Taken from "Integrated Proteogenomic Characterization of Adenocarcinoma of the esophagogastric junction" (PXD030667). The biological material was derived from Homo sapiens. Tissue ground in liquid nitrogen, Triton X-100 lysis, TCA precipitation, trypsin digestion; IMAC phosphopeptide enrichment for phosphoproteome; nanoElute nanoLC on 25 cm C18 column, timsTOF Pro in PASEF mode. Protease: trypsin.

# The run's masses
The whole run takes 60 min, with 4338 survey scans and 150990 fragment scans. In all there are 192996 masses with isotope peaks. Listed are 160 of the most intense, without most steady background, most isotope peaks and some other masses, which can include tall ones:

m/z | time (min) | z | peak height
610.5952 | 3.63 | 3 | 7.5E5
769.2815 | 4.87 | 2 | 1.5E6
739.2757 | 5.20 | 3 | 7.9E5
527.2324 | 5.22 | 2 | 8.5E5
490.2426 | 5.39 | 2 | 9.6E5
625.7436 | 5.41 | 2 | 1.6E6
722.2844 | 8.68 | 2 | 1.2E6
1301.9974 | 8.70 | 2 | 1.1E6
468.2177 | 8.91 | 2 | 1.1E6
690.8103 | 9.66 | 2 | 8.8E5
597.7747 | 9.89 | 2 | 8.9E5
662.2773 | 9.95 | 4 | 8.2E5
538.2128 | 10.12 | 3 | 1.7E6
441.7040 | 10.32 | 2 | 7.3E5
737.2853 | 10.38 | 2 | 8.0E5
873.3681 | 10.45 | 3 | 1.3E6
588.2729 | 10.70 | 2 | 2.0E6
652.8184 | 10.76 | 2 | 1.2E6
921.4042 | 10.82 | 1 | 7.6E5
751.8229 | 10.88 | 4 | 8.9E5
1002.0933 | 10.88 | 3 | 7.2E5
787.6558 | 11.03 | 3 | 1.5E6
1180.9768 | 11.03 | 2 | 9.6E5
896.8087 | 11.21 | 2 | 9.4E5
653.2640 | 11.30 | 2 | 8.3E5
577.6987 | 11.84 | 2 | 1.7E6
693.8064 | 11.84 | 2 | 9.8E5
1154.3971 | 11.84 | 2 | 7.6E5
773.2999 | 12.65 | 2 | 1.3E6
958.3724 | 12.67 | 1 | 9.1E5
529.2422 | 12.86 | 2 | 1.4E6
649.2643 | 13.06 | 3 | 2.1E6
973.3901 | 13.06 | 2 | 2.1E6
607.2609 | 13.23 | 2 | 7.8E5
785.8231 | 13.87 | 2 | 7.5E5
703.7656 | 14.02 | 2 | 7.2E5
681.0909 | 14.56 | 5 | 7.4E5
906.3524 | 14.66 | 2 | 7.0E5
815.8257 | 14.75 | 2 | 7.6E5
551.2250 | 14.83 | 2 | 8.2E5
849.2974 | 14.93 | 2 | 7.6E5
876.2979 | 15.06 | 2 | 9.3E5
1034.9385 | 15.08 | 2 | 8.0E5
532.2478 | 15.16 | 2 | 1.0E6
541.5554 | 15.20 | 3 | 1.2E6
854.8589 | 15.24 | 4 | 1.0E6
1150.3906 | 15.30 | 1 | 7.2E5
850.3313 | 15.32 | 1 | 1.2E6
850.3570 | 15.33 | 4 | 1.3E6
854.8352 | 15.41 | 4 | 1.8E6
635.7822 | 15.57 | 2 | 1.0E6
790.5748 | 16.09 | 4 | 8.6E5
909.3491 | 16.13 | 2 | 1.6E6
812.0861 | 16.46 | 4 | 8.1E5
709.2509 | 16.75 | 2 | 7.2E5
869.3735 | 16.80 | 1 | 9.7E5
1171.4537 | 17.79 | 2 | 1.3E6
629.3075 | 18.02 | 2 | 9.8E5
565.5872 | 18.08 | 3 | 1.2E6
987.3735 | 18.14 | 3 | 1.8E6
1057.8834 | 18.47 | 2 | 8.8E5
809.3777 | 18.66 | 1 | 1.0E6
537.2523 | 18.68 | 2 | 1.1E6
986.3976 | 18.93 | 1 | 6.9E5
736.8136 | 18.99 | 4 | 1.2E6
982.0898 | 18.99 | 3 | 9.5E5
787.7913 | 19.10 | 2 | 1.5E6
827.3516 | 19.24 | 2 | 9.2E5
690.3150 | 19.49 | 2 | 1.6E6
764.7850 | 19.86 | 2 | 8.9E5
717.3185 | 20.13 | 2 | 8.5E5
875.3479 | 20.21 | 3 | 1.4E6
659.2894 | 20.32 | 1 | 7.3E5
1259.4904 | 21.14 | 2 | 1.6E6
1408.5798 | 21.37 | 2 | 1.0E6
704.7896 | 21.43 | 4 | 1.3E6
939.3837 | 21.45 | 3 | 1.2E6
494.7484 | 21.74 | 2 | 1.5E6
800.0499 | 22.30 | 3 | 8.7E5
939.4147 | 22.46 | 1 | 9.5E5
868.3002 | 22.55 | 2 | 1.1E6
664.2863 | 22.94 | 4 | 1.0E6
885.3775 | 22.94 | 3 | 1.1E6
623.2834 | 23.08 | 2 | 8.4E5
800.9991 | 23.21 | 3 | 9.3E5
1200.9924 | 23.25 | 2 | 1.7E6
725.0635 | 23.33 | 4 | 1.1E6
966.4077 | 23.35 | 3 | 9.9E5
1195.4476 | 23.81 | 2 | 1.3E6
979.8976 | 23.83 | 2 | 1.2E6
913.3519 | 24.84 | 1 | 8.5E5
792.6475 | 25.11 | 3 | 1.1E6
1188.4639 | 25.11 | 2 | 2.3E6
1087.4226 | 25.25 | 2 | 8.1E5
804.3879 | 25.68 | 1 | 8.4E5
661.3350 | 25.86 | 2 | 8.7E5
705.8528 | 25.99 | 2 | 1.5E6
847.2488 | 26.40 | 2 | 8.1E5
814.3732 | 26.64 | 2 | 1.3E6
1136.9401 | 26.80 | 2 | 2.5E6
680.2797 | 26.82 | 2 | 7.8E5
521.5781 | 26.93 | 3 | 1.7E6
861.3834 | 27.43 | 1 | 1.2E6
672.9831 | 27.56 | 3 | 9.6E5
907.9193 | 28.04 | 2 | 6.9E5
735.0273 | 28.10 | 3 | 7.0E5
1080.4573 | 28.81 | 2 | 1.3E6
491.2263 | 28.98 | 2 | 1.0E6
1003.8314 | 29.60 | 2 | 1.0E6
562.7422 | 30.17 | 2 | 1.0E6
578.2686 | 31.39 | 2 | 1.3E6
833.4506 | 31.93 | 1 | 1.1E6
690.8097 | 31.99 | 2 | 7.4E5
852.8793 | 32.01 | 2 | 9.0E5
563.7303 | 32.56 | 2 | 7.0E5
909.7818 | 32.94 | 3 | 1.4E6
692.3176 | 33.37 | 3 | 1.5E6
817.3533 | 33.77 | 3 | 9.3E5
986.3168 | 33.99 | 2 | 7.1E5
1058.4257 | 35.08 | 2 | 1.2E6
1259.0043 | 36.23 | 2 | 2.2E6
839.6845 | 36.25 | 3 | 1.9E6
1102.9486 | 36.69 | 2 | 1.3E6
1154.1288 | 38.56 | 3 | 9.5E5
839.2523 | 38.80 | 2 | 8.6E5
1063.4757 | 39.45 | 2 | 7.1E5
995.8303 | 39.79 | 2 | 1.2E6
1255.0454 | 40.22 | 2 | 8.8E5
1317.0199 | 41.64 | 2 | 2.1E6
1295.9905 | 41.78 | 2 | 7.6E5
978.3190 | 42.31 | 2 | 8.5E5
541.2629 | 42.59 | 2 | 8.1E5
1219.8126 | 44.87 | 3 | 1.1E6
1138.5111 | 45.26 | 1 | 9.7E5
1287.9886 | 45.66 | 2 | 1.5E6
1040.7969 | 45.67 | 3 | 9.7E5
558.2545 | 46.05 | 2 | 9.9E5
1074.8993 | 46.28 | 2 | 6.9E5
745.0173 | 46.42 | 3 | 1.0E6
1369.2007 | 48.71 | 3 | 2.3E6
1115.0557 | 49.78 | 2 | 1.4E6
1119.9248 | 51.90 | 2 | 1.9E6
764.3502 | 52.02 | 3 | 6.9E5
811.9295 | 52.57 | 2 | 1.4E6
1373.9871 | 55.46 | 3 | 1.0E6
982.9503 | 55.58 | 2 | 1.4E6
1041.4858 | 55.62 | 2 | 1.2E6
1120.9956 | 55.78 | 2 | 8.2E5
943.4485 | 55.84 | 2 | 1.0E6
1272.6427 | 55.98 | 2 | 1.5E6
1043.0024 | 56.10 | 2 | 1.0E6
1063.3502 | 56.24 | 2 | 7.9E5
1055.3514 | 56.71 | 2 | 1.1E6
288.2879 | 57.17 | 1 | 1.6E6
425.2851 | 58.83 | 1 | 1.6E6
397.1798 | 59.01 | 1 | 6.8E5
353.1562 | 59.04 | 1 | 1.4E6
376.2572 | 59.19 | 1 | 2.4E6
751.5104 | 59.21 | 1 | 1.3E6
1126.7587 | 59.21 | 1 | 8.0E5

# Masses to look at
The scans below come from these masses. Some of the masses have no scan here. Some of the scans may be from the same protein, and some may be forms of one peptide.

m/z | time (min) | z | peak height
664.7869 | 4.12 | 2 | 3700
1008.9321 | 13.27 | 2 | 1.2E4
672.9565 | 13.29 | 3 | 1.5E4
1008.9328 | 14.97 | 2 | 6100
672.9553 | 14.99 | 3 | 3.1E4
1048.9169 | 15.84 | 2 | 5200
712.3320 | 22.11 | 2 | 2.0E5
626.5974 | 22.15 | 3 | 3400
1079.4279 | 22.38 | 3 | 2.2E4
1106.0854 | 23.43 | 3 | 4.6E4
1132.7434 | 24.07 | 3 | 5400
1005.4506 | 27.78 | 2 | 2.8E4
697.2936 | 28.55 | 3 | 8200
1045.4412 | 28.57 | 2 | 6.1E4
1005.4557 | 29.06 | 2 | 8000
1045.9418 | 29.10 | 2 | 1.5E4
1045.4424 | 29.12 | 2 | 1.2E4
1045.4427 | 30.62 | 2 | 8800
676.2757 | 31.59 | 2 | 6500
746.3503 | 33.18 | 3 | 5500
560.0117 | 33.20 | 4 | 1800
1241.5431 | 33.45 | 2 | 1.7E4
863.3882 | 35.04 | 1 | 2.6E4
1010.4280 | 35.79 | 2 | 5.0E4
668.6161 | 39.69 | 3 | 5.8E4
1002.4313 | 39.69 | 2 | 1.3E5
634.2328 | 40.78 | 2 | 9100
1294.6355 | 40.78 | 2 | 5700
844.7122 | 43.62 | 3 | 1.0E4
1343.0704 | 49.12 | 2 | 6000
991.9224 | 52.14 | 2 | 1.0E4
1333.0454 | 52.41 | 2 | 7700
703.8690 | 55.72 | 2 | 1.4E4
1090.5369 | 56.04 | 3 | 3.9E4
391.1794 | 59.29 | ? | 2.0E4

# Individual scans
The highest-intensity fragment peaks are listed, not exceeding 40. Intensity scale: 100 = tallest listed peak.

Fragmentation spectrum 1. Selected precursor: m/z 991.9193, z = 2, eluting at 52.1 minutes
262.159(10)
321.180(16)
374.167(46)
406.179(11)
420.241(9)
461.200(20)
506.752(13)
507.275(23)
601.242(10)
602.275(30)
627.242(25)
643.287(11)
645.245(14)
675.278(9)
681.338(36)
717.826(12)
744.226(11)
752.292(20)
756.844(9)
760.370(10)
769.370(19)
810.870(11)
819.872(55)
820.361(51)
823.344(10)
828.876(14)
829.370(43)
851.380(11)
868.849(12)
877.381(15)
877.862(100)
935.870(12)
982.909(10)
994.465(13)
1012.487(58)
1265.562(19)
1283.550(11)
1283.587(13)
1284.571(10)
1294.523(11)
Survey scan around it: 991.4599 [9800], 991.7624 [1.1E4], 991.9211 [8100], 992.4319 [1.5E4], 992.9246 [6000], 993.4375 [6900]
Explained peaks:
y3	321.180
PFE internal	374.167
y4	420.241
PFES internal	461.200
y10^2+	506.752
y5	507.275
b5	602.275
y7	681.338
y16-H3PO4^2+	828.876
y16-H2O^2+	868.849
y16^2+	877.862
prec-H2O^2+	982.909
y10-H2O	994.465
y10	1012.487
y13-H3PO4	1283.587
y12	1294.523
Rank 1: LDPFESS(+79.97)DPFSSSSVSSK
Probability: 0.70
Next best: LDPFES(+79.97)SDPFSSSSVSSK [0.20]

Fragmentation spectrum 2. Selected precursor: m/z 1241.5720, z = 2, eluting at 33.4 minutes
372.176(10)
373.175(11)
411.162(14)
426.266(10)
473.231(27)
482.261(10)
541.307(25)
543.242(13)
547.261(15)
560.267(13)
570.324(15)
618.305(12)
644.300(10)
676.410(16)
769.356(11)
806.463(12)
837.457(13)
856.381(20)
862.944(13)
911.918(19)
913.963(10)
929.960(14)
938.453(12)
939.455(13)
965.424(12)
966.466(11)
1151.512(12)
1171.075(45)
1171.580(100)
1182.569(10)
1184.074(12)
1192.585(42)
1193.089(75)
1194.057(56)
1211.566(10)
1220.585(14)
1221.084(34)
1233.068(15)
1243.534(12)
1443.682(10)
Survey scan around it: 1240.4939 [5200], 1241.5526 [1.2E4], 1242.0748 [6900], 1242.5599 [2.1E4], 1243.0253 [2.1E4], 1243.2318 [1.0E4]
Explained peaks:
y3	411.162
y4-H3PO4	426.266
y6-H3PO4	570.324
y7	769.356
y8	856.381
y18^2+	911.918
y23^2+	1184.074
prec-H3PO4^2+	1192.585
prec-H3PO4^2+ 13C	1193.089
prec-NH3^2+	1233.068
Rank 1: DSLRSTPSHGSVSSLN(+0.98)STGSLS(+79.97)PK
Probability: 0.45
Next best: DSLRSTPSHGSVSSLNSTGSLS(+79.97)PK isolated at M+1 [0.25]

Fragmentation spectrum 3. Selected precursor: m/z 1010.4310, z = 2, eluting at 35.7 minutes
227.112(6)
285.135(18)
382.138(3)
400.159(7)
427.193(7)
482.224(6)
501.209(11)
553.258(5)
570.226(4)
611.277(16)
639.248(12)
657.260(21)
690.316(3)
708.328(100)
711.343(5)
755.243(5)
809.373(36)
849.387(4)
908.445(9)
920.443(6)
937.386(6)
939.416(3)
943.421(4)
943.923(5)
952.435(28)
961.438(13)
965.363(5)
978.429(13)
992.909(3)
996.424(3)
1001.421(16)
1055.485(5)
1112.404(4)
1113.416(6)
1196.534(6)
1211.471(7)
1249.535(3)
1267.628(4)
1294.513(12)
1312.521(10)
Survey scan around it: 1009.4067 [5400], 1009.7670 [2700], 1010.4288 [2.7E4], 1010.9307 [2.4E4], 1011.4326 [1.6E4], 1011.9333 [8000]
Explained peaks:
y2	227.112
b2	285.135
b3	400.159
y4	427.193
PPSAE internal	482.224
b4	501.209
PPSAEA internal	553.258
b5-H2O	570.226
y6	611.277
b6-H3PO4	657.260
y7-H2O	690.316
y7	708.328
y14-H3PO4^2+	711.343
b6	755.243
y8	809.373
y9	908.445
prec-H3PO4^2+	961.438
b8	965.363
prec-CH4SO^2+	978.429
prec-H2O^2+	1001.421
y10	1055.485
b9	1112.404
b10	1211.471
b11-H2O	1294.513
b11	1312.521
Rank 1: FHDTSS(+79.97)PLM(+15.99)VTPPSAEAH
Probability: 0.85
Next best: FHDTS(+79.97)SPLM(+15.99)VTPPSAEAH [0.15]

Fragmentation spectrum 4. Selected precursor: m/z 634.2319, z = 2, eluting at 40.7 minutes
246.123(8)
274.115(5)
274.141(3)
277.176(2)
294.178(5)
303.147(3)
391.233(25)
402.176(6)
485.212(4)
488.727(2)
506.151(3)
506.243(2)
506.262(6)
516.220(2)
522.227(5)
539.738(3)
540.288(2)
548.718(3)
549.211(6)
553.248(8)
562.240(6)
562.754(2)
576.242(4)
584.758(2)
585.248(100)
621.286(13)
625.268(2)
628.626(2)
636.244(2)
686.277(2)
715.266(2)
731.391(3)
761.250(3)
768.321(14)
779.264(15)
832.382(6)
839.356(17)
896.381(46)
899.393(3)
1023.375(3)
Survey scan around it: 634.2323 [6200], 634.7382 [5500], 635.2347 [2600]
Explained peaks:
b3-H3PO4	274.115
y2	294.178
y3	391.233
b5-H3PO4	402.176
y4	506.262
y9^2+	522.227
b6-H3PO4	549.211
prec-H3PO4^2+	585.248
y5	621.286
y6	768.321
b8-H3PO4	779.264
y8-CH4SO	832.382
y7	839.356
y8	896.381
b10-H3PO4	1023.375
Rank 1: GS(+79.97)FGAM(+15.99)DDPFK
Probability: 0.99

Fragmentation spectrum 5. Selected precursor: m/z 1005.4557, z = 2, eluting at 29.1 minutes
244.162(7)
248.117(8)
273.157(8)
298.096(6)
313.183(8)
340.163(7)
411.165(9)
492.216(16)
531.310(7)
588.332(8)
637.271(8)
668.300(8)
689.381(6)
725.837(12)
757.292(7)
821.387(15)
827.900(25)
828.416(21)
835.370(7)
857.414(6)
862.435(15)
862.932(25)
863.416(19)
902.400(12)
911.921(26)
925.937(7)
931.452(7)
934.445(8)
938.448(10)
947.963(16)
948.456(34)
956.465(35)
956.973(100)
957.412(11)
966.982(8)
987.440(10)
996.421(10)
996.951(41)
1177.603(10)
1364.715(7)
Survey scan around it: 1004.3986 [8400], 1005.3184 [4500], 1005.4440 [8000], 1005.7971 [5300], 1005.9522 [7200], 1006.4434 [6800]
Explained peaks:
y2	244.162
y3-H2O	313.183
b5-H3PO4	492.216
y5	531.310
y6	588.332
y7	689.381
y18-H3PO4^2+	862.435
y18-H3PO4^2+ 13C	862.932
y18-H2O^2+	902.400
prec-H3PO4^2+	956.465
prec-NH3^2+	996.951
y12	1177.603
Rank 1: STPS(+79.97)HGSVSSLNSTGSLSPK
Probability: 0.30
Next best: STPSHGS(+79.97)VSSLNSTGSLSPK [0.30]; S(+79.97)TPSHGSVSSLNSTGSLSPK [0.25]

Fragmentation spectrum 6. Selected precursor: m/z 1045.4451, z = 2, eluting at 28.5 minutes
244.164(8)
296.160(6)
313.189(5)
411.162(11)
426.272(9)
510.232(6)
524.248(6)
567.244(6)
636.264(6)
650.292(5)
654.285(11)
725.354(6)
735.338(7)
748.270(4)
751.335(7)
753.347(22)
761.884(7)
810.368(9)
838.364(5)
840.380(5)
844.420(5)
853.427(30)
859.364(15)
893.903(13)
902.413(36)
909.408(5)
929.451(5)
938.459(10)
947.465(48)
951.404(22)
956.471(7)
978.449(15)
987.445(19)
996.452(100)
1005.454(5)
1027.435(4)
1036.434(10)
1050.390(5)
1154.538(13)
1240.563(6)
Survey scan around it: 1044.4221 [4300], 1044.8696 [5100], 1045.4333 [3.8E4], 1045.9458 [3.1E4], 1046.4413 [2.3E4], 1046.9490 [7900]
Explained peaks:
y2	244.164
y3-H3PO4	313.189
y3	411.162
y4-H3PO4	426.272
b5	510.232
y4	524.248
b6	567.244
b7-H2O	636.264
y6-H3PO4	650.292
b7	654.285
a8	725.354
b8-H2O	735.338
y6	748.270
y7-H3PO4	751.335
b8	753.347
y16-H3PO4^2+	810.368
y8-H3PO4	838.364
b9	840.380
y16^2+	859.364
y18-H3PO4^2+	902.413
b10-H2O	909.408
y18^2+	951.404
prec-H3PO4^2+	996.452
prec-H2O^2+	1036.434
y9	1050.390
b12	1154.538
Rank 1: STPSHGSVSSLNSTGS(+79.97)LS(+79.97)PK
Probability: 0.95

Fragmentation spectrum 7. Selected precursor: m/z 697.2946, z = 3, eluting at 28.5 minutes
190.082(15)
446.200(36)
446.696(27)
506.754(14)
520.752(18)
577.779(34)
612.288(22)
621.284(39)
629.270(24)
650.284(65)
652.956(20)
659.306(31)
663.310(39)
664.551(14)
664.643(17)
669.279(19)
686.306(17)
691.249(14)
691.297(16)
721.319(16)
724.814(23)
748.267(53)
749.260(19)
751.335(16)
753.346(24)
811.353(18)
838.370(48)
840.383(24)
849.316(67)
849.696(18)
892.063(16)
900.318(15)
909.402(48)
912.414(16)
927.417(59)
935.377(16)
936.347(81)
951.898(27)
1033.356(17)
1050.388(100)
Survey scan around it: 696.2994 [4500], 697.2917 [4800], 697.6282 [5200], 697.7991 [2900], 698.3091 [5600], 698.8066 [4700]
The same neutral mass as scan 6, in a different charge state and at about the same time. Recurring here: that scan's b8, b9, y6 and y9.
Explained peaks:
b11^2+	520.752
b12^2+	577.779
b13-H2O^2+	612.288
b13^2+	621.284
y6-H3PO4	650.284
b14-NH3^2+	663.310
prec-H3PO4^3+	664.643
y12^2+	669.279
y5	691.249
prec-H2O^3+	691.297
y6	748.267
y7-H3PO4	751.335
b8	753.346
y8-H3PO4	838.370
b9	840.383
y7	849.316
b10-H2O	909.402
b10	927.417
y8	936.347
y9-NH3	1033.356
y9	1050.388
Rank 1: STPSHGSVSSLNSTGS(+79.97)LS(+79.97)PK
Probability: 0.90

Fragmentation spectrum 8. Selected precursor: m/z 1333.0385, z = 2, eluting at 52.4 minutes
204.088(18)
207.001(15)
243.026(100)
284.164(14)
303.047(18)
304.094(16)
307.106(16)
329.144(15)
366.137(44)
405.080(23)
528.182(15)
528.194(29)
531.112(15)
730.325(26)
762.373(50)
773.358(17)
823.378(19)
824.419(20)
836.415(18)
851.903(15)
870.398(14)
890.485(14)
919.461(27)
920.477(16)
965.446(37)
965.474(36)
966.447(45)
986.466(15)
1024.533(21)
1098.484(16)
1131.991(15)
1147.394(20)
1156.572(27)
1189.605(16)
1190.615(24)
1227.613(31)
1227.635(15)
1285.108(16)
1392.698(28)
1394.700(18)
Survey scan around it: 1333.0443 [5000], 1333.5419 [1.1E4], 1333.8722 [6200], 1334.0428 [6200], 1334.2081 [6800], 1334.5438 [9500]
Explained peaks: nothing assigned
Rank 1: unassigned

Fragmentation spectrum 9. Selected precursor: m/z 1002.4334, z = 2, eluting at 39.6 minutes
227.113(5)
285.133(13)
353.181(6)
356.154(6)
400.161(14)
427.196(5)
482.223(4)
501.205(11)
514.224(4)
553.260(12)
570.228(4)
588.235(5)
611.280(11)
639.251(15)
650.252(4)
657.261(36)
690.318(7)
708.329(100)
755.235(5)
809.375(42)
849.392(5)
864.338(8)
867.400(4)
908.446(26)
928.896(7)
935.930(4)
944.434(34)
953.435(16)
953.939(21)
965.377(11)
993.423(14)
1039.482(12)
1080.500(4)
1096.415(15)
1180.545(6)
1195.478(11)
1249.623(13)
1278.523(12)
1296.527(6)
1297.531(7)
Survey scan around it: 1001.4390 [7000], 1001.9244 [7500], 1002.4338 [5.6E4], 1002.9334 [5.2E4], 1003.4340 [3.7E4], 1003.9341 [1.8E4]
Relative to scan 3, this peptide measures about 16.00 Da lighter. The peaks in common include that scan's b6, b8, y2, y4, y6, y7, y8 and y9. Shifted by that mass: scan 3's b9 to 1096.415, b10 to 1195.478, b11 to 1296.527, y10 to 1039.482.
Explained peaks:
y2	227.113
b2	285.133
PPSA internal	353.181
y3	356.154
b3	400.161
y4	427.196
PPSAE internal	482.223
b4	501.205
y5	514.224
PPSAEA internal	553.260
b5-H2O	570.228
b5	588.235
y6	611.280
b6-H3PO4	657.261
y7-H2O	690.318
y7	708.329
b6	755.235
y8	809.375
b8-H3PO4	867.400
y9	908.446
y17^2+	928.896
prec-H3PO4^2+	953.435
prec-H3PO4^2+ 13C	953.939
b8	965.377
prec-H2O^2+	993.423
y10	1039.482
b9	1096.415
b10	1195.478
y12	1249.623
b11-H2O	1278.523
b11	1296.527
b11 13C	1297.531
Rank 1: FHDTSS(+79.97)PLMVTPPSAEAH
Probability: 0.98

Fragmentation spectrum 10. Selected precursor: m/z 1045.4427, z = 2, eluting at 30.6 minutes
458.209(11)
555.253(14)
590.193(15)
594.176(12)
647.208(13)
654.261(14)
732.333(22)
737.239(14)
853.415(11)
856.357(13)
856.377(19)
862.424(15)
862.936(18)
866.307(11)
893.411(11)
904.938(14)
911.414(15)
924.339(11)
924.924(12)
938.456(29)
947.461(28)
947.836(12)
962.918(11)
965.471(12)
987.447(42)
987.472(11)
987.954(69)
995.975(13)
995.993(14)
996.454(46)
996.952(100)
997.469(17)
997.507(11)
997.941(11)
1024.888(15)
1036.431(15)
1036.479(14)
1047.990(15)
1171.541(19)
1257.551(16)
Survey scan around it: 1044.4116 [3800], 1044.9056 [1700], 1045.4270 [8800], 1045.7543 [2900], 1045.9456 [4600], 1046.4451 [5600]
Explained peaks:
b5	590.193
b6	647.208
y8	856.377
y18-H3PO4^2+	862.424
y18^2+	911.414
prec-H3PO4^2+	996.454
prec-H3PO4^2+ 13C	996.952
prec-H2O^2+	1036.431
y12	1257.551
Rank 1: S(+79.97)TPSHGSVSSLNSTGSLS(+79.97)PK
Probability: 0.25
Next best: ST(+79.97)PSHGSVSSLNSTGSLS(+79.97)PK [0.15]; S(+79.97)TPSHGSVSSLNSTGS(+79.97)LSPK [0.15]; ST(+79.97)PSHGSVSSLNSTGS(+79.97)LSPK [0.10]

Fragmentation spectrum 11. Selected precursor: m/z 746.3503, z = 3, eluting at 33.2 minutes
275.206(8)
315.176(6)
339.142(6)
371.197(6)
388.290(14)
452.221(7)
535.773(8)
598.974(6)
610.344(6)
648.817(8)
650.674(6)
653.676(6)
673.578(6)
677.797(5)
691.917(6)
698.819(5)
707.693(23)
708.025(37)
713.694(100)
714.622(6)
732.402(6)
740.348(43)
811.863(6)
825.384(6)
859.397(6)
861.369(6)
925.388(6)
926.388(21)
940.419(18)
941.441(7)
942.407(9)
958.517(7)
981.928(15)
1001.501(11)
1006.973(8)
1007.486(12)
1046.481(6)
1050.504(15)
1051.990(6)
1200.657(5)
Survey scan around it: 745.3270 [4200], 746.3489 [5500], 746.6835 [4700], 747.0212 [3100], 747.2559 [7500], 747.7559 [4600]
Explained peaks:
y2	275.206
y5-NH3^2+	315.176
b3	339.142
y3	388.290
b4	452.221
b11^2+	648.817
prec-H3PO4^3+	713.694
prec-H2O^3+	740.348
b14-H3PO4^2+	811.863
b7	825.384
b15^2+	925.388
b8	940.419
y7	941.441
b16^2+	981.928
y17-H3PO4^2+	1001.501
y16^2+	1006.973
y17^2+	1050.504
Rank 1: HSNLMLEDLDKS(+79.97)QEEIKK
Probability: 0.99

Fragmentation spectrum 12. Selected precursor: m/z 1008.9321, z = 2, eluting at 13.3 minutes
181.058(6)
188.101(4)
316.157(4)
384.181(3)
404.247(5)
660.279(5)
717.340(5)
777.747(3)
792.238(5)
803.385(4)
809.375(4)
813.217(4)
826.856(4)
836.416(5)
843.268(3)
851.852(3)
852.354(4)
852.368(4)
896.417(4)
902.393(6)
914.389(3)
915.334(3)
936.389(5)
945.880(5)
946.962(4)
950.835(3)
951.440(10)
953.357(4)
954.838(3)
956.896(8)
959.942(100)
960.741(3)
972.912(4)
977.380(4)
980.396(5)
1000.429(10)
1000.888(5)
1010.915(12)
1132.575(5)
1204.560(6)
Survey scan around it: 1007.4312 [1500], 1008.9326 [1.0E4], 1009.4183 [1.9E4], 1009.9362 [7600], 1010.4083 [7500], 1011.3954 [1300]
Explained peaks:
a2	188.101
b4-H2O	384.181
y3	404.247
b6	660.279
y6-H3PO4	717.340
y14^2+	851.852
y14^2+ 13C	852.354
y7	914.389
y16-NH3^2+	956.896
prec-H3PO4^2+	959.942
prec-NH3^2+	1000.429
Rank 1: SQVSEEEGKEVES(+79.97)DKEK
Probability: 0.90

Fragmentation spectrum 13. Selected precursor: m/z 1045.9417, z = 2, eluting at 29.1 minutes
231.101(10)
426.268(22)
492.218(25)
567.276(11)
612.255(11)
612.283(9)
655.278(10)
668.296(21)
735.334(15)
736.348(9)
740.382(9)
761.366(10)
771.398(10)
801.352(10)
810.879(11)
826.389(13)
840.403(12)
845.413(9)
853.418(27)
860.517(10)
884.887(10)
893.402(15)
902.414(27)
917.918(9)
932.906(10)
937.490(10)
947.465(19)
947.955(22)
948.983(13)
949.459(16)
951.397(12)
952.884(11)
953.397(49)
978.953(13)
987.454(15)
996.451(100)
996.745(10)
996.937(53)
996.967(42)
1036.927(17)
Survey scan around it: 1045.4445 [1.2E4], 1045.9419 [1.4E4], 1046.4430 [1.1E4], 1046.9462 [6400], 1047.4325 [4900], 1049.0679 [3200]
Explained peaks:
y4-H3PO4	426.268
b5-H3PO4	492.218
b13-H3PO4^2+	612.283
y6	668.296
b8-H3PO4	735.334
y16-NH3^2+	810.879
y18-H3PO4^2+	902.414
y18^2+	951.397
y9-NH3	953.397
prec-H3PO4^2+	996.451
prec-NH3^2+	1036.927
Rank 1: STPS(+79.97)HGSVSSLNSTGSLS(+79.97)PK isolated at M+1
Probability: 0.15
Next best: STPSHGS(+79.97)VSSLNSTGSLS(+79.97)PK isolated at M+1 [0.15]; STPSHGSVS(+79.97)SLNSTGSLS(+79.97)PK isolated at M+1 [0.10]; STPSHGSVSS(+79.97)LNSTGSLS(+79.97)PK isolated at M+1 [0.05]

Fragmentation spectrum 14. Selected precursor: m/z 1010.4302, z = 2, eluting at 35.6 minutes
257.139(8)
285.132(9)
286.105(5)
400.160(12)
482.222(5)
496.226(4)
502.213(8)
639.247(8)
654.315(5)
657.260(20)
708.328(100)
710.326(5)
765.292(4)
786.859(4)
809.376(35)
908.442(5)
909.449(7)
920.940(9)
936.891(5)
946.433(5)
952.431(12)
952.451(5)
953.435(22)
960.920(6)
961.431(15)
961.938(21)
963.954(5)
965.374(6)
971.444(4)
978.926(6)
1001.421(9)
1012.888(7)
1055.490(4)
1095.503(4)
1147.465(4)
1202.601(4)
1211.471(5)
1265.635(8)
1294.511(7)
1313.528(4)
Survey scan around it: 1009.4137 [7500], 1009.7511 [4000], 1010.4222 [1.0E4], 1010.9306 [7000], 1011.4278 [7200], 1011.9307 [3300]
Same precursor as scan 3 and at about the same time. The peaks in common include that scan's b2, b3, b8, b10, y7, y8 and y9.
Explained peaks:
a2	257.139
b2	285.132
b3	400.160
PPSAE internal	482.222
b6-H3PO4	657.260
y7	708.328
y8	809.376
y9	908.442
y17^2+	936.891
prec-H3PO4^2+	961.431
prec-H3PO4^2+ 13C	961.938
b8	965.374
prec-H2O^2+	1001.421
b10	1211.471
b11-H2O	1294.511
Rank 1: FHDTSS(+79.97)PLM(+15.99)VTPPSAEAH
Probability: 0.70
Next best: FHDTS(+79.97)SPLM(+15.99)VTPPSAEAH [0.10]; FHDT(+79.97)SSPLM(+15.99)VTPPSAEAH [0.05]

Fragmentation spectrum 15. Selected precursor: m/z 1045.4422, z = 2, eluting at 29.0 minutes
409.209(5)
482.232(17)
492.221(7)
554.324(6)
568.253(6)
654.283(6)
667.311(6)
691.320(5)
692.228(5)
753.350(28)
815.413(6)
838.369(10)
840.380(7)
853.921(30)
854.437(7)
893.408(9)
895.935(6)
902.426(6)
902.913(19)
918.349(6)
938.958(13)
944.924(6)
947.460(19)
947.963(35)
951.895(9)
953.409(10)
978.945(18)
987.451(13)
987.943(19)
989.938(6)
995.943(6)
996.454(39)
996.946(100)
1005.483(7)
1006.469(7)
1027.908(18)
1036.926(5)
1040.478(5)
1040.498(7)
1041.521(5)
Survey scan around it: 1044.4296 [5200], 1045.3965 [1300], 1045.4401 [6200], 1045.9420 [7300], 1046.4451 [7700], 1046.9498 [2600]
Explained peaks:
b5-H2O	492.221
b7	654.283
b15-H3PO4^2+	691.320
b8	753.350
y8-H3PO4	838.369
b9	840.380
y18-H3PO4^2+	902.426
y8-H2O	918.349
prec-H3PO4^2+	996.454
prec-NH3^2+	1036.926
b11	1040.498
Rank 1: STPSHGSVSSLNS(+79.97)TGSLS(+79.97)PK
Probability: 0.35
Next best: STPSHGSVSSLNSTGS(+79.97)LS(+79.97)PK [0.15]; STPSHGSVSSLNS(+79.97)TGS(+79.97)LSPK [0.15]; STPSHGSVSSLNST(+79.97)GSLS(+79.97)PK [0.10]

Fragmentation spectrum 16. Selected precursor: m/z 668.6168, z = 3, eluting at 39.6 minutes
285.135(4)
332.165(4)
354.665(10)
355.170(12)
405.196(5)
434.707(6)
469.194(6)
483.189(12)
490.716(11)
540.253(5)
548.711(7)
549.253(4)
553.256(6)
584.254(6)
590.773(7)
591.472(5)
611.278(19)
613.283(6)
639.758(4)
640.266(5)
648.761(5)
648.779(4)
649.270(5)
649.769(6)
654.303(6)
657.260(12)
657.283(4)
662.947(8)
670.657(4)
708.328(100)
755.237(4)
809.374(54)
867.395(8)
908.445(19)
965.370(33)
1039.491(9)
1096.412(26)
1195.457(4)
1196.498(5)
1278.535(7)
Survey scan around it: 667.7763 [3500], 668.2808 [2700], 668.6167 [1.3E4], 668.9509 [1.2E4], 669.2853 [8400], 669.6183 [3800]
Same neutral mass as scan 9, in a different charge state and at about the same time. The peaks in common include that scan's b6, b8, b9, y6, y7, y8, y9 and y10.
Explained peaks:
b2	285.135
MVT internal	332.165
y7^2+	354.665
y8^2+	405.196
b8^2+	483.189
b9^2+	548.711
b10-H3PO4^2+	549.253
PPSAEA internal	553.256
y6	611.278
b11-H2O^2+	639.758
b11-H2O^2+ 13C	640.266
b11^2+	648.779
b6-H3PO4	657.260
prec-NH3^3+	662.947
y7	708.328
b6	755.237
y8	809.374
b8-H3PO4	867.395
y9	908.445
b8	965.370
y10	1039.491
b9	1096.412
b11-H2O	1278.535
Rank 1: FHDTSS(+79.97)PLMVTPPSAEAH
Probability: 0.60
Next best: FHDTS(+79.97)SPLMVTPPSAEAH [0.15]; FHDT(+79.97)SSPLMVTPPSAEAH [0.10]

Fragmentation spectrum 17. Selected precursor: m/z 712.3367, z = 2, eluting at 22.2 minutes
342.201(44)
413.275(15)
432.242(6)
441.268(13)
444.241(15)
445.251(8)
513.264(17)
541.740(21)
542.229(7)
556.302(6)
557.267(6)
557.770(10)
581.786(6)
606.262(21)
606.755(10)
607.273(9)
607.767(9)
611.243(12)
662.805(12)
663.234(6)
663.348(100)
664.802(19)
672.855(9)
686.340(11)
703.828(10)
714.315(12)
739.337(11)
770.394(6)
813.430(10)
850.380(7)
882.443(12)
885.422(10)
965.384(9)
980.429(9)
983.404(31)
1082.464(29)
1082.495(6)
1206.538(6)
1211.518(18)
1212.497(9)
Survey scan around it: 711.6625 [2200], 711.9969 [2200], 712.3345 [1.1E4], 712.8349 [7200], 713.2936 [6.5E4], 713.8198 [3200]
Explained peaks:
b3	342.201
a4	413.275
b4	441.268
y4	444.241
y5-H3PO4	513.264
y9^2+	541.740
b5	556.302
y10-H3PO4^2+	557.267
y10^2+	606.262
y5	611.243
y11^2+	662.805
prec-H3PO4^2+	663.348
prec-NH3^2+	703.828
y6	739.337
y7-H3PO4	770.394
b7	813.430
y7-H2O	850.380
b8-H3PO4	882.443
y8-H3PO4	885.422
y8-H2O	965.384
b8	980.429
y8	983.404
y9	1082.464
b10	1206.538
y10	1211.518
Rank 1: VLEVDEKS(+79.97)PEAK
Probability: 0.99

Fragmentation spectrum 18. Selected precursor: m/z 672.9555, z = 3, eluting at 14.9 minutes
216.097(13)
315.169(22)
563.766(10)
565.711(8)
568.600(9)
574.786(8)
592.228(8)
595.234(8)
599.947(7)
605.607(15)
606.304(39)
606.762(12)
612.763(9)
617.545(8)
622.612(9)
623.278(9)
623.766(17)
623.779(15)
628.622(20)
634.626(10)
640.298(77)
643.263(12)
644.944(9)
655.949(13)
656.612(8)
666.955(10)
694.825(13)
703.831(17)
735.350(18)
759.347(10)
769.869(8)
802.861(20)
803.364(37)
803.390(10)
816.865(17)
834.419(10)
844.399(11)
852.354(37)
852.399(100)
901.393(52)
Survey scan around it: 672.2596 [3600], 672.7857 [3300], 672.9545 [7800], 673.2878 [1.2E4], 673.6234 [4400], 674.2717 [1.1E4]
Explained peaks:
b2	216.097
b3	315.169
y10^2+	574.786
b10^2+	592.228
y5	606.304
prec-H3PO4^3+	640.298
prec-H2O^3+	666.955
y12-H2O^2+	694.825
y12^2+	703.831
y6	735.350
y13-H2O^2+	759.347
y14-H3PO4^2+	802.861
y14-H3PO4^2+ 13C	803.364
y7	834.419
y15-H3PO4^2+	852.399
y15^2+	901.393
Rank 1: SQVS(+79.97)EEEGKEVESDKEK
Probability: 0.90

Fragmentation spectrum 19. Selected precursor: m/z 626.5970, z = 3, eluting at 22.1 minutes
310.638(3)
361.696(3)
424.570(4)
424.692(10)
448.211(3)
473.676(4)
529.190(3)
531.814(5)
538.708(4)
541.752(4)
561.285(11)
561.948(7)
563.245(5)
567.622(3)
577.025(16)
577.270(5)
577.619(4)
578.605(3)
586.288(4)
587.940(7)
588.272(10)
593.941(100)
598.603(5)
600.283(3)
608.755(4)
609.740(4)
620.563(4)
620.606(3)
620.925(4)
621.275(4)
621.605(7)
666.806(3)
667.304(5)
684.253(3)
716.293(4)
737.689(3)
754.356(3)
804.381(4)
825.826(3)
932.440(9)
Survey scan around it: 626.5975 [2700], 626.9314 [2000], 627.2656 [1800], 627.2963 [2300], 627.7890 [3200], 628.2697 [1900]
Explained peaks:
b5-H3PO4^2+	310.638
b7-H3PO4^2+	424.692
y4	448.211
b7^2+	473.676
b9-NH3^2+	529.190
y5	563.245
prec-H3PO4^3+	593.941
b11^2+	608.755
prec-H2O^3+	620.606
prec-NH3^3+	620.925
b13-H3PO4^2+	666.806
b13-H3PO4^2+ 13C	667.304
y8	804.381
y15^2+	825.826
y10	932.440
Rank 1: RAS(+79.97)RS(+79.97)LDGAAAVDSADR
Probability: 0.90

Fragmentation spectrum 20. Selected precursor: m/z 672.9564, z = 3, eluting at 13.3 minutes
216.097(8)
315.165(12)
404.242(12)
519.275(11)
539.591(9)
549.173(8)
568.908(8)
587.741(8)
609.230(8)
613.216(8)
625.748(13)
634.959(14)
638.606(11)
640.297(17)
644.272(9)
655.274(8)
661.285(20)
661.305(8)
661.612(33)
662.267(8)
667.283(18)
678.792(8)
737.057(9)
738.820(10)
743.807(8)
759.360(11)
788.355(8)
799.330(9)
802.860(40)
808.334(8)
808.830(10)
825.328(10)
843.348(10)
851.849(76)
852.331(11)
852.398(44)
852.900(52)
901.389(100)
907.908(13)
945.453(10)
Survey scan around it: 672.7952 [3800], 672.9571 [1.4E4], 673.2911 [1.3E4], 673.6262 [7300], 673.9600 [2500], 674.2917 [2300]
Same precursor as scan 18, but 2 min earlier. A modification may sit on another residue here, which would move the fragments between the two sites. The peaks in common include scan 18's b2, b3 and y15^2+.
Explained peaks:
b2	216.097
b3	315.165
y3	404.242
y4	519.275
prec-H3PO4^3+	640.297
prec-NH3^3+	667.283
y12^2+	743.807
y13-H2O^2+	799.330
y14-H3PO4^2+	802.860
y13^2+	808.334
y13^2+ 13C	808.830
y14-NH3^2+	843.348
y14^2+	851.849
y15-H3PO4^2+	852.398
y15-H3PO4^2+ 13C	852.900
y15^2+	901.389
y8-H3PO4	945.453
Rank 1: SQVSEEEGKEVES(+79.97)DKEK
Probability: 0.90

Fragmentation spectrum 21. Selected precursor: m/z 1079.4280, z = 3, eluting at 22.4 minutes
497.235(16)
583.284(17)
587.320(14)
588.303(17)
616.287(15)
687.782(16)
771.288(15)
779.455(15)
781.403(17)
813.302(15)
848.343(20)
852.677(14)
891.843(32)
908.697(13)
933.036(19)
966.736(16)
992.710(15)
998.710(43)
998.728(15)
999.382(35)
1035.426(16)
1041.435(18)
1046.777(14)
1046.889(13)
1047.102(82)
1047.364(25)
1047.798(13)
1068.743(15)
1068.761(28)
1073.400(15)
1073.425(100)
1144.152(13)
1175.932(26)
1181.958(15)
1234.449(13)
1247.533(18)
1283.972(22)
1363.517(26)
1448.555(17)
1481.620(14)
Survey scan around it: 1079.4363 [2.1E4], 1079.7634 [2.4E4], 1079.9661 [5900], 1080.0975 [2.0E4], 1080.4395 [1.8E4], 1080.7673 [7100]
Explained peaks:
y13^2+	771.288
b17^2+	848.343
y16^2+	891.843
y28^3+	998.728
prec-H3PO4^3+	1046.777
y19-H2O^2+	1073.400
prec-H2O^3+	1073.425
Rank 1: ELVGDTGSQEGDHEPSGSETEEDTSSS(+79.97)PHR
Probability: 0.20
Next best: ELVGDTGSQEGDHEPSGSETEEDTS(+79.97)SSPHR [0.10]; ELVGDTGSQEGDHEPSGS(+79.97)ETEEDTSSSPHR [0.10]; ELVGDTGSQEGDHEPSGSETEEDTSS(+79.97)SPHR [0.05]

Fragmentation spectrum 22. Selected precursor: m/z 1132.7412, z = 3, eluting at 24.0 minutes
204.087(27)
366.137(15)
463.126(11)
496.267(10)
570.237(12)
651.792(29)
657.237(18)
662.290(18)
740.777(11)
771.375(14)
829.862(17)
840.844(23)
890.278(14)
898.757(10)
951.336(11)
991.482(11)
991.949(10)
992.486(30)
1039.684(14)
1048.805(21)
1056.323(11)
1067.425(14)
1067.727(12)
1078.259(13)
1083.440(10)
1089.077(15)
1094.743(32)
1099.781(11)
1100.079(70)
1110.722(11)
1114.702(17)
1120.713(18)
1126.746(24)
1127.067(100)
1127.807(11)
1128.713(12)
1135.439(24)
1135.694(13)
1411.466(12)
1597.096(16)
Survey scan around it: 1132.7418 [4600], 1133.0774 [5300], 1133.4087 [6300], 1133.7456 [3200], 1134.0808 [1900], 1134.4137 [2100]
Explained peaks: nothing assigned
Rank 1: not identified

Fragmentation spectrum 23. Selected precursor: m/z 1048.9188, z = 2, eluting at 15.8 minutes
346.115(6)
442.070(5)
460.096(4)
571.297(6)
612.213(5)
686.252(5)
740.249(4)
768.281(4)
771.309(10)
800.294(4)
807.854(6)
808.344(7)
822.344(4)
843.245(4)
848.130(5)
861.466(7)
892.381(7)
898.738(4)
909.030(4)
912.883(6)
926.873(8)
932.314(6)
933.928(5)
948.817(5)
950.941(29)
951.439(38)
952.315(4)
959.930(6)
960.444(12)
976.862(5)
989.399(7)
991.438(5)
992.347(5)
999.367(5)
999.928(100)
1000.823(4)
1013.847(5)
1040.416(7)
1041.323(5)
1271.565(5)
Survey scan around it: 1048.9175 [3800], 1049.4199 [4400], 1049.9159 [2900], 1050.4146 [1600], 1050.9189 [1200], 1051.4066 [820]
Explained peaks:
b6	740.249
b7-H3PO4	771.309
y13^2+	808.344
y15-H3PO4^2+	892.381
b16-H3PO4^2+	926.873
prec-H3PO4^2+	999.928
prec-NH3^2+	1040.416
Rank 1: SQVS(+79.97)EEEGKEVES(+79.97)DKEK
Probability: 0.65
Next best: S(+79.97)QVSEEEGKEVES(+79.97)DKEK [0.25]

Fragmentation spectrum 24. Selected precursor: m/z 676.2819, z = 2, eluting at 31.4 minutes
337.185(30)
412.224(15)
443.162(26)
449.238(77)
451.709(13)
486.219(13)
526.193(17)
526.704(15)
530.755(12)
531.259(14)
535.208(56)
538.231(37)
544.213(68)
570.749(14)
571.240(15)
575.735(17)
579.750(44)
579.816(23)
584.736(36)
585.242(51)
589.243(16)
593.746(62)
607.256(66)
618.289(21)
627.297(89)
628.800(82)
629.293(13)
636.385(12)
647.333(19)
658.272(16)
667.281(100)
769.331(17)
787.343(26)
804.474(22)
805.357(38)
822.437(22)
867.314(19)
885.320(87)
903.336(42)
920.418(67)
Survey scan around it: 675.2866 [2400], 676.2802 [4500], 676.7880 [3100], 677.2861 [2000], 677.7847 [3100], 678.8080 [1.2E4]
Explained peaks:
b7-H2O^2+	443.162
y4	449.238
b8-H3PO4^2+	451.709
b9-H2O^2+	535.208
b4	538.231
b9^2+	544.213
b10-H2O^2+	584.736
b10-NH3^2+	585.242
b10^2+	593.746
b5-H3PO4	607.256
prec-H3PO4^2+	627.297
y6	647.333
prec-H2O^2+	667.281
b7-H3PO4	805.357
b7-H2O	885.320
b7	903.336
Rank 1: ERDHS(+79.97)PTPSVF
Probability: 0.99

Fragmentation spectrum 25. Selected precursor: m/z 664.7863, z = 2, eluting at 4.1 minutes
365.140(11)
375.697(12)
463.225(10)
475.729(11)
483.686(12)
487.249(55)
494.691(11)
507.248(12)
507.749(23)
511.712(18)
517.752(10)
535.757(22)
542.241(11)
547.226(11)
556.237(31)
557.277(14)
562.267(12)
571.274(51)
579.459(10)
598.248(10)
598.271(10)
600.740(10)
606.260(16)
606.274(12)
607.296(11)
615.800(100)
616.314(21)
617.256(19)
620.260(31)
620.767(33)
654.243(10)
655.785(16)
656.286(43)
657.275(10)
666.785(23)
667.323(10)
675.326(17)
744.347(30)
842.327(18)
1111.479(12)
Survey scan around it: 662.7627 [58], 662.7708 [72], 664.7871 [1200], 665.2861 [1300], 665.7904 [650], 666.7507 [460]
Explained peaks:
y6	487.249
b10-H3PO4^2+	507.248
b9-H2O^2+	511.712
b11-H3PO4^2+	535.757
b10-H2O^2+	547.226
b10^2+	556.237
b12-H3PO4^2+	571.274
y12^2+	600.740
prec-H3PO4^2+	615.800
b12^2+	620.260
b12^2+ 13C	620.767
y7	654.243
prec-H2O^2+	655.785
prec-NH3^2+	656.286
b6	675.326
b7-H3PO4	744.347
b7	842.327
b10	1111.479
Rank 1: KSHHANS(+79.97)PTAGAA
Probability: 0.95

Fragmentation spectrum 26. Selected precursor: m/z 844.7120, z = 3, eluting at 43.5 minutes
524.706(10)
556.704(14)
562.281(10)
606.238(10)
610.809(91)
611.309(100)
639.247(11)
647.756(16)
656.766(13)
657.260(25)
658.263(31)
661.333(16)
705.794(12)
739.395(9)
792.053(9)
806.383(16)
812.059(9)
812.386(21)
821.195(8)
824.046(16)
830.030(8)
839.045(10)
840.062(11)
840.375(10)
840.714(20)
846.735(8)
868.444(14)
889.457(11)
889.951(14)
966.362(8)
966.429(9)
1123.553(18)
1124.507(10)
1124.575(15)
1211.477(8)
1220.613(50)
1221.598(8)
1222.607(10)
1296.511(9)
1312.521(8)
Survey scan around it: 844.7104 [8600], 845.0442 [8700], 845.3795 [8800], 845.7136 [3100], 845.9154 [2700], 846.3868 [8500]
Against scan 3, the neutral mass is about 512.27 Da heavier. Recurring here: scan 3's b10 and b11. Shifted by that mass: that scan's y2 to 739.395 (y6 here), y6 to 1123.553 (y10 here), y7 to 1220.613 (y11 here).
Explained peaks:
b9^2+	556.704
y10^2+	562.281
b10^2+	606.238
y11^2+	610.809
y11^2+ 13C	611.309
b11-H2O^2+	647.756
b11^2+	656.766
b6-H3PO4	657.260
y12^2+	661.333
y6	739.395
prec-H3PO4^3+	812.059
prec-H3PO4^3+ 13C	812.386
prec-NH3^3+	839.045
y7	868.444
y16^2+	889.457
y16^2+ 13C	889.951
y10	1123.553
y20^2+	1124.507
b10	1211.477
y11	1220.613
b11	1312.521
Rank 1: FHDTSS(+79.97)PLM(+15.99)VTPPSAEAHWAVR
Probability: 0.65
Next best: FHDTS(+79.97)SPLM(+15.99)VTPPSAEAHWAVR [0.20]; FHDT(+79.97)SSPLM(+15.99)VTPPSAEAHWAVR [0.05]

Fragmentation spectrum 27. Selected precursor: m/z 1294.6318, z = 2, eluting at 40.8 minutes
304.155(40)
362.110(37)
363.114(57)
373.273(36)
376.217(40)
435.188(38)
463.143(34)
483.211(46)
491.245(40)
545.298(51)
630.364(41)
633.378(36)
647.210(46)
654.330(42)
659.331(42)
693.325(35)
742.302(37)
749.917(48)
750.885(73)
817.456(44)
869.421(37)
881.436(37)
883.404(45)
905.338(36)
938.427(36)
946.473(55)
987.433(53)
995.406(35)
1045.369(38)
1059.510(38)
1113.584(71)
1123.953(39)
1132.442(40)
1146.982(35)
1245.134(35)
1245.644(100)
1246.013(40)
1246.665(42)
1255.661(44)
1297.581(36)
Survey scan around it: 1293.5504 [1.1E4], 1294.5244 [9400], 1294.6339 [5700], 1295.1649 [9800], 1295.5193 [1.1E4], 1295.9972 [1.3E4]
Explained peaks:
y4	376.217
y5	491.245
y9	817.456
y10	946.473
prec-H3PO4^2+	1245.644
b13-H3PO4	1246.665
Rank 1: S(+79.97)PRPTSAPAITQGQVAEGGVLDASAK
Probability: 0.60

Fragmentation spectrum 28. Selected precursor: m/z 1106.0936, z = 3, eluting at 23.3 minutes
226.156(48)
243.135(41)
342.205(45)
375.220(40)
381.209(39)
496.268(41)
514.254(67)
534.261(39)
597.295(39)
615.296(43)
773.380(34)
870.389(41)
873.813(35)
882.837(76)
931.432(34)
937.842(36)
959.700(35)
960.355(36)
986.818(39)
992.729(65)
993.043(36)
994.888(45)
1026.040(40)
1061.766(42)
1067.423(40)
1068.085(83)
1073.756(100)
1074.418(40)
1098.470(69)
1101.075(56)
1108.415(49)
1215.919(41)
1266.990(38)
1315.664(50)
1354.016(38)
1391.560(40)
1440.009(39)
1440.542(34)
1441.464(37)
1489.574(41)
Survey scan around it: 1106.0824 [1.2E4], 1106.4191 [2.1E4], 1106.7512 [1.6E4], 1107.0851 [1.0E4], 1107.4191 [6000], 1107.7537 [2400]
Explained peaks: nothing assigned
Rank 1: no peptide assigned

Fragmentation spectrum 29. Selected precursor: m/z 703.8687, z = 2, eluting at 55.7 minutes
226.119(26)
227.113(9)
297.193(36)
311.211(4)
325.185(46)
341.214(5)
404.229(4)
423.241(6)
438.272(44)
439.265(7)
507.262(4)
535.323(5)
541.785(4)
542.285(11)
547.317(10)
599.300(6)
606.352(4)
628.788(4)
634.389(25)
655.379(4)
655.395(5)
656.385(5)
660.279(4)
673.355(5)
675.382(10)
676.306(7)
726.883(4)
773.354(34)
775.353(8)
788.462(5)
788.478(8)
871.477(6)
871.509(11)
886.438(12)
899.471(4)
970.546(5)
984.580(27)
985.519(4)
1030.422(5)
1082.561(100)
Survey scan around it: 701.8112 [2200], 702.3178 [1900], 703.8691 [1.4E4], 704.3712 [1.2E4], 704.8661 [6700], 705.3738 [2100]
Explained peaks:
b3	226.119
a4	297.193
b4	325.185
y3	341.214
b5-H2O	404.229
y4	438.272
y10^2+	541.785
y13-H3PO4^2+	606.352
b7	634.389
y7-H3PO4	675.382
y6	676.306
y7	773.354
y8-H3PO4	788.462
b10-H3PO4	871.509
y8	886.438
y10-H3PO4	984.580
y9	985.519
y10	1082.561
Rank 1: PGAVPVLPAS(+79.97)PPPK
Probability: 0.99

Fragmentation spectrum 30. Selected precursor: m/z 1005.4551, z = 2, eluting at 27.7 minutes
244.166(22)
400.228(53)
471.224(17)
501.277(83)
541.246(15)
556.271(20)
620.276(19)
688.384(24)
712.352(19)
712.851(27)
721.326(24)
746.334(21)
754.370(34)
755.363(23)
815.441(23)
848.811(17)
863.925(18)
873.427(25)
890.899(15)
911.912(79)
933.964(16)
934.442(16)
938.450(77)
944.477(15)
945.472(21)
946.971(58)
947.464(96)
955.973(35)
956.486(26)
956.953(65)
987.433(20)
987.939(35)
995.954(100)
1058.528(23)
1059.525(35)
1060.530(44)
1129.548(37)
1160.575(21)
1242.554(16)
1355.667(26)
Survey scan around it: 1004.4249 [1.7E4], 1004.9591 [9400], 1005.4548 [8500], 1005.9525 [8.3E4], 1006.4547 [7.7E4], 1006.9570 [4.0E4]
Explained peaks:
y2	244.166
y9-NH3	873.427
prec-H3PO4^2+	956.486
y12-NH3	1160.575
Rank 1: S(+79.97)TPSHGSVSSLNSTGSLSPK
Probability: 0.55

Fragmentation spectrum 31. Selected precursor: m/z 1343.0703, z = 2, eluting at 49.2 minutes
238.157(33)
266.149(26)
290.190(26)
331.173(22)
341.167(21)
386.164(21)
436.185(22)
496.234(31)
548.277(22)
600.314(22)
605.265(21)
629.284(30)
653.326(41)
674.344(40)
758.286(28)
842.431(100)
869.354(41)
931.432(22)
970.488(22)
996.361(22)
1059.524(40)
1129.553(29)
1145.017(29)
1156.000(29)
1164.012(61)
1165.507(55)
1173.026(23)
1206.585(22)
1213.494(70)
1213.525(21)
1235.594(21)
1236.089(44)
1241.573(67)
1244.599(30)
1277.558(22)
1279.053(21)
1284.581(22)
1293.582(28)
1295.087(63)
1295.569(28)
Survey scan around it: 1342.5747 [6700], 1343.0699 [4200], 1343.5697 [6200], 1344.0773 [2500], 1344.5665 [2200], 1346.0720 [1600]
Explained peaks:
b5-H2O	496.234
b6	629.284
y5	674.344
y7	842.431
y8	970.488
b12-H3PO4	1235.594
prec-H3PO4^2+	1293.582
Rank 1: TDPSLDLHS(+79.97)LSSAET(+79.97)QPAQEELR isolated at M+1
Probability: 0.25
Next best: TDPSLDLHS(+79.97)LSS(+79.97)AETQPAQEELR isolated at M+1 [0.10]; TDPSLDLHSLSS(+79.97)AET(+79.97)QPAQEELR isolated at M+1 [0.05]; TDPSLDLHS(+79.97)LS(+79.97)SAETQPAQEELR isolated at M+1 [0.05]

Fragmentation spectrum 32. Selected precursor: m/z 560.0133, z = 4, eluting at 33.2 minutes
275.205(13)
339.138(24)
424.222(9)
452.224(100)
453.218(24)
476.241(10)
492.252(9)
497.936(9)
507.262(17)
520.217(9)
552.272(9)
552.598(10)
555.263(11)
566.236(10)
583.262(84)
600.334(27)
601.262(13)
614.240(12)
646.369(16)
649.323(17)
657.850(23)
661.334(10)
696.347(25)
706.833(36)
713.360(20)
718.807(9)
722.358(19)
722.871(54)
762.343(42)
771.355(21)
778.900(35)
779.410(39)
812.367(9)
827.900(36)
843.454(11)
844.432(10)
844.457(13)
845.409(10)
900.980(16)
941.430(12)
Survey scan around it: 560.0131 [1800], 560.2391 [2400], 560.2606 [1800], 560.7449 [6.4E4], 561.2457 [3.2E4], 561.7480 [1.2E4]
The same neutral mass as scan 11, at another charge and at about the same time. The peaks in common include that scan's b3, b4, y2 and y7.
Explained peaks:
y2	275.205
b3	339.138
b4	452.224
y13^3+	552.272
b5-NH3	566.236
b5	583.262
y10-H3PO4^2+	600.334
y5	646.369
y10^2+	649.323
y11-H3PO4^2+	657.850
b6	696.347
y11^2+	706.833
y12-H3PO4^2+	722.358
y12-H2O^2+	762.343
y12^2+	771.355
y13-H3PO4^2+	778.900
y13^2+	827.900
y7-H3PO4	843.454
y14-H3PO4^2+	844.432
y15-H3PO4^2+	900.980
y7	941.430
Rank 1: HSNLMLEDLDKS(+79.97)QEEIKK
Probability: 0.99

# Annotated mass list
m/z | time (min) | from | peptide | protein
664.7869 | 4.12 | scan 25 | KSHHANS(+79.97)PTAGAA | MAPRE2
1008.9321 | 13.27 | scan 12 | SQVSEEEGKEVES(+79.97)DKEK | EPB41
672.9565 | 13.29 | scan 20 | SQVSEEEGKEVES(+79.97)DKEK | EPB41
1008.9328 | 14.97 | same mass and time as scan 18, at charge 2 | SQVS(+79.97)EEEGKEVESDKEK | EPB41
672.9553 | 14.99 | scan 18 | SQVS(+79.97)EEEGKEVESDKEK | EPB41
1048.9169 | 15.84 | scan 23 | SQVS(+79.97)EEEGKEVES(+79.97)DKEK (site uncertain) | EPB41
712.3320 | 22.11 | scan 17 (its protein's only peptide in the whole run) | VLEVDEKS(+79.97)PEAK | PIRT (rests on one peptide)
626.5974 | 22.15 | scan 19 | RAS(+79.97)RS(+79.97)LDGAAAVDSADR | EPB41
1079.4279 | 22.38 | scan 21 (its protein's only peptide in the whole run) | ELVGDTGSQEGDHEPSGSETEEDTSSS(+79.97)PHR (only a guess) | SMIM13, if the peptide is right (rests on one peptide)
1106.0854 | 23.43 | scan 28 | no label | -
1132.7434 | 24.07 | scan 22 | no label | -
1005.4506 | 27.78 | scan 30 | S(+79.97)TPSHGSVSSLNSTGSLSPK (uncertain) | EPS15L1, if the peptide is right
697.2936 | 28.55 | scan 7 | STPSHGSVSSLNSTGS(+79.97)LS(+79.97)PK | EPS15L1
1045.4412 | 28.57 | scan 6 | STPSHGSVSSLNSTGS(+79.97)LS(+79.97)PK | EPS15L1
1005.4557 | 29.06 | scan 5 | STPS(+79.97)HGSVSSLNSTGSLSPK (only a guess) | EPS15L1, if the peptide is right
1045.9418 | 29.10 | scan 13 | STPS(+79.97)HGSVSSLNSTGSLS(+79.97)PK isolated at M+1 (only a guess) | EPS15L1, if the peptide is right
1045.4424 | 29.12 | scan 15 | STPSHGSVSSLNS(+79.97)TGSLS(+79.97)PK (only a guess) | EPS15L1, if the peptide is right
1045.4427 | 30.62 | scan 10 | S(+79.97)TPSHGSVSSLNSTGSLS(+79.97)PK (only a guess) | EPS15L1, if the peptide is right
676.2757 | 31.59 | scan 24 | ERDHS(+79.97)PTPSVF | FIP1L1
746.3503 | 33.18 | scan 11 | HSNLMLEDLDKS(+79.97)QEEIKK | EPB41
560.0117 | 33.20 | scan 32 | HSNLMLEDLDKS(+79.97)QEEIKK | EPB41
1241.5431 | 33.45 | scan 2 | DSLRSTPSHGSVSSLN(+0.98)STGSLS(+79.97)PK (only a guess) | EPS15L1, if the peptide is right
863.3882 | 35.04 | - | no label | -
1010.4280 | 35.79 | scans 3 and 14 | FHDTSS(+79.97)PLM(+15.99)VTPPSAEAH (site uncertain) | EPS15L1
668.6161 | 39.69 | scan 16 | FHDTSS(+79.97)PLMVTPPSAEAH (site uncertain) | EPS15L1
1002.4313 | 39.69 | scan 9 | FHDTSS(+79.97)PLMVTPPSAEAH | EPS15L1
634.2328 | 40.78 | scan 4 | GS(+79.97)FGAM(+15.99)DDPFK | EPS15L1
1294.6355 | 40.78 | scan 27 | S(+79.97)PRPTSAPAITQGQVAEGGVLDASAK (uncertain) | EPB41, if the peptide is right
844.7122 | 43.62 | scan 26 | FHDTSS(+79.97)PLM(+15.99)VTPPSAEAHWAVR (site uncertain) | EPS15L1
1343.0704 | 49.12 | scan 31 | TDPSLDLHS(+79.97)LSSAET(+79.97)QPAQEELR isolated at M+1 (only a guess) | EPB41, if the peptide is right
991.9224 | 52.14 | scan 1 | LDPFESS(+79.97)DPFSSSSVSSK (site uncertain) | EPS15L1
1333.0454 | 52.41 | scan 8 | no label | -
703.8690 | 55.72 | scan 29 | PGAVPVLPAS(+79.97)PPPK | EPS15L1
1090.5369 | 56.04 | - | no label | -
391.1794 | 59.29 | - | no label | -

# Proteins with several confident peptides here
- Scans 1, 3, 4, 6, 7, 9, 14, 16, 26 and 29: 6 peptides of Epidermal growth factor receptor substrate 15-like 1 (EPS15L1, Q9UBC2). These scans cover residues 103-124, 220-233, 238-257, 592-602 and 702-719 of its 864 residues. Scans 2, 5, 10, 13, 15 and 30 may belong here too.
- Scans 11, 12, 18, 19, 20, 23 and 32: 3 peptides of Protein 4.1 (EPB41, P11171). These scans cover residues 92-108, 538-554 and 663-680 of its 864 residues. Scans 27 and 31 may belong here too.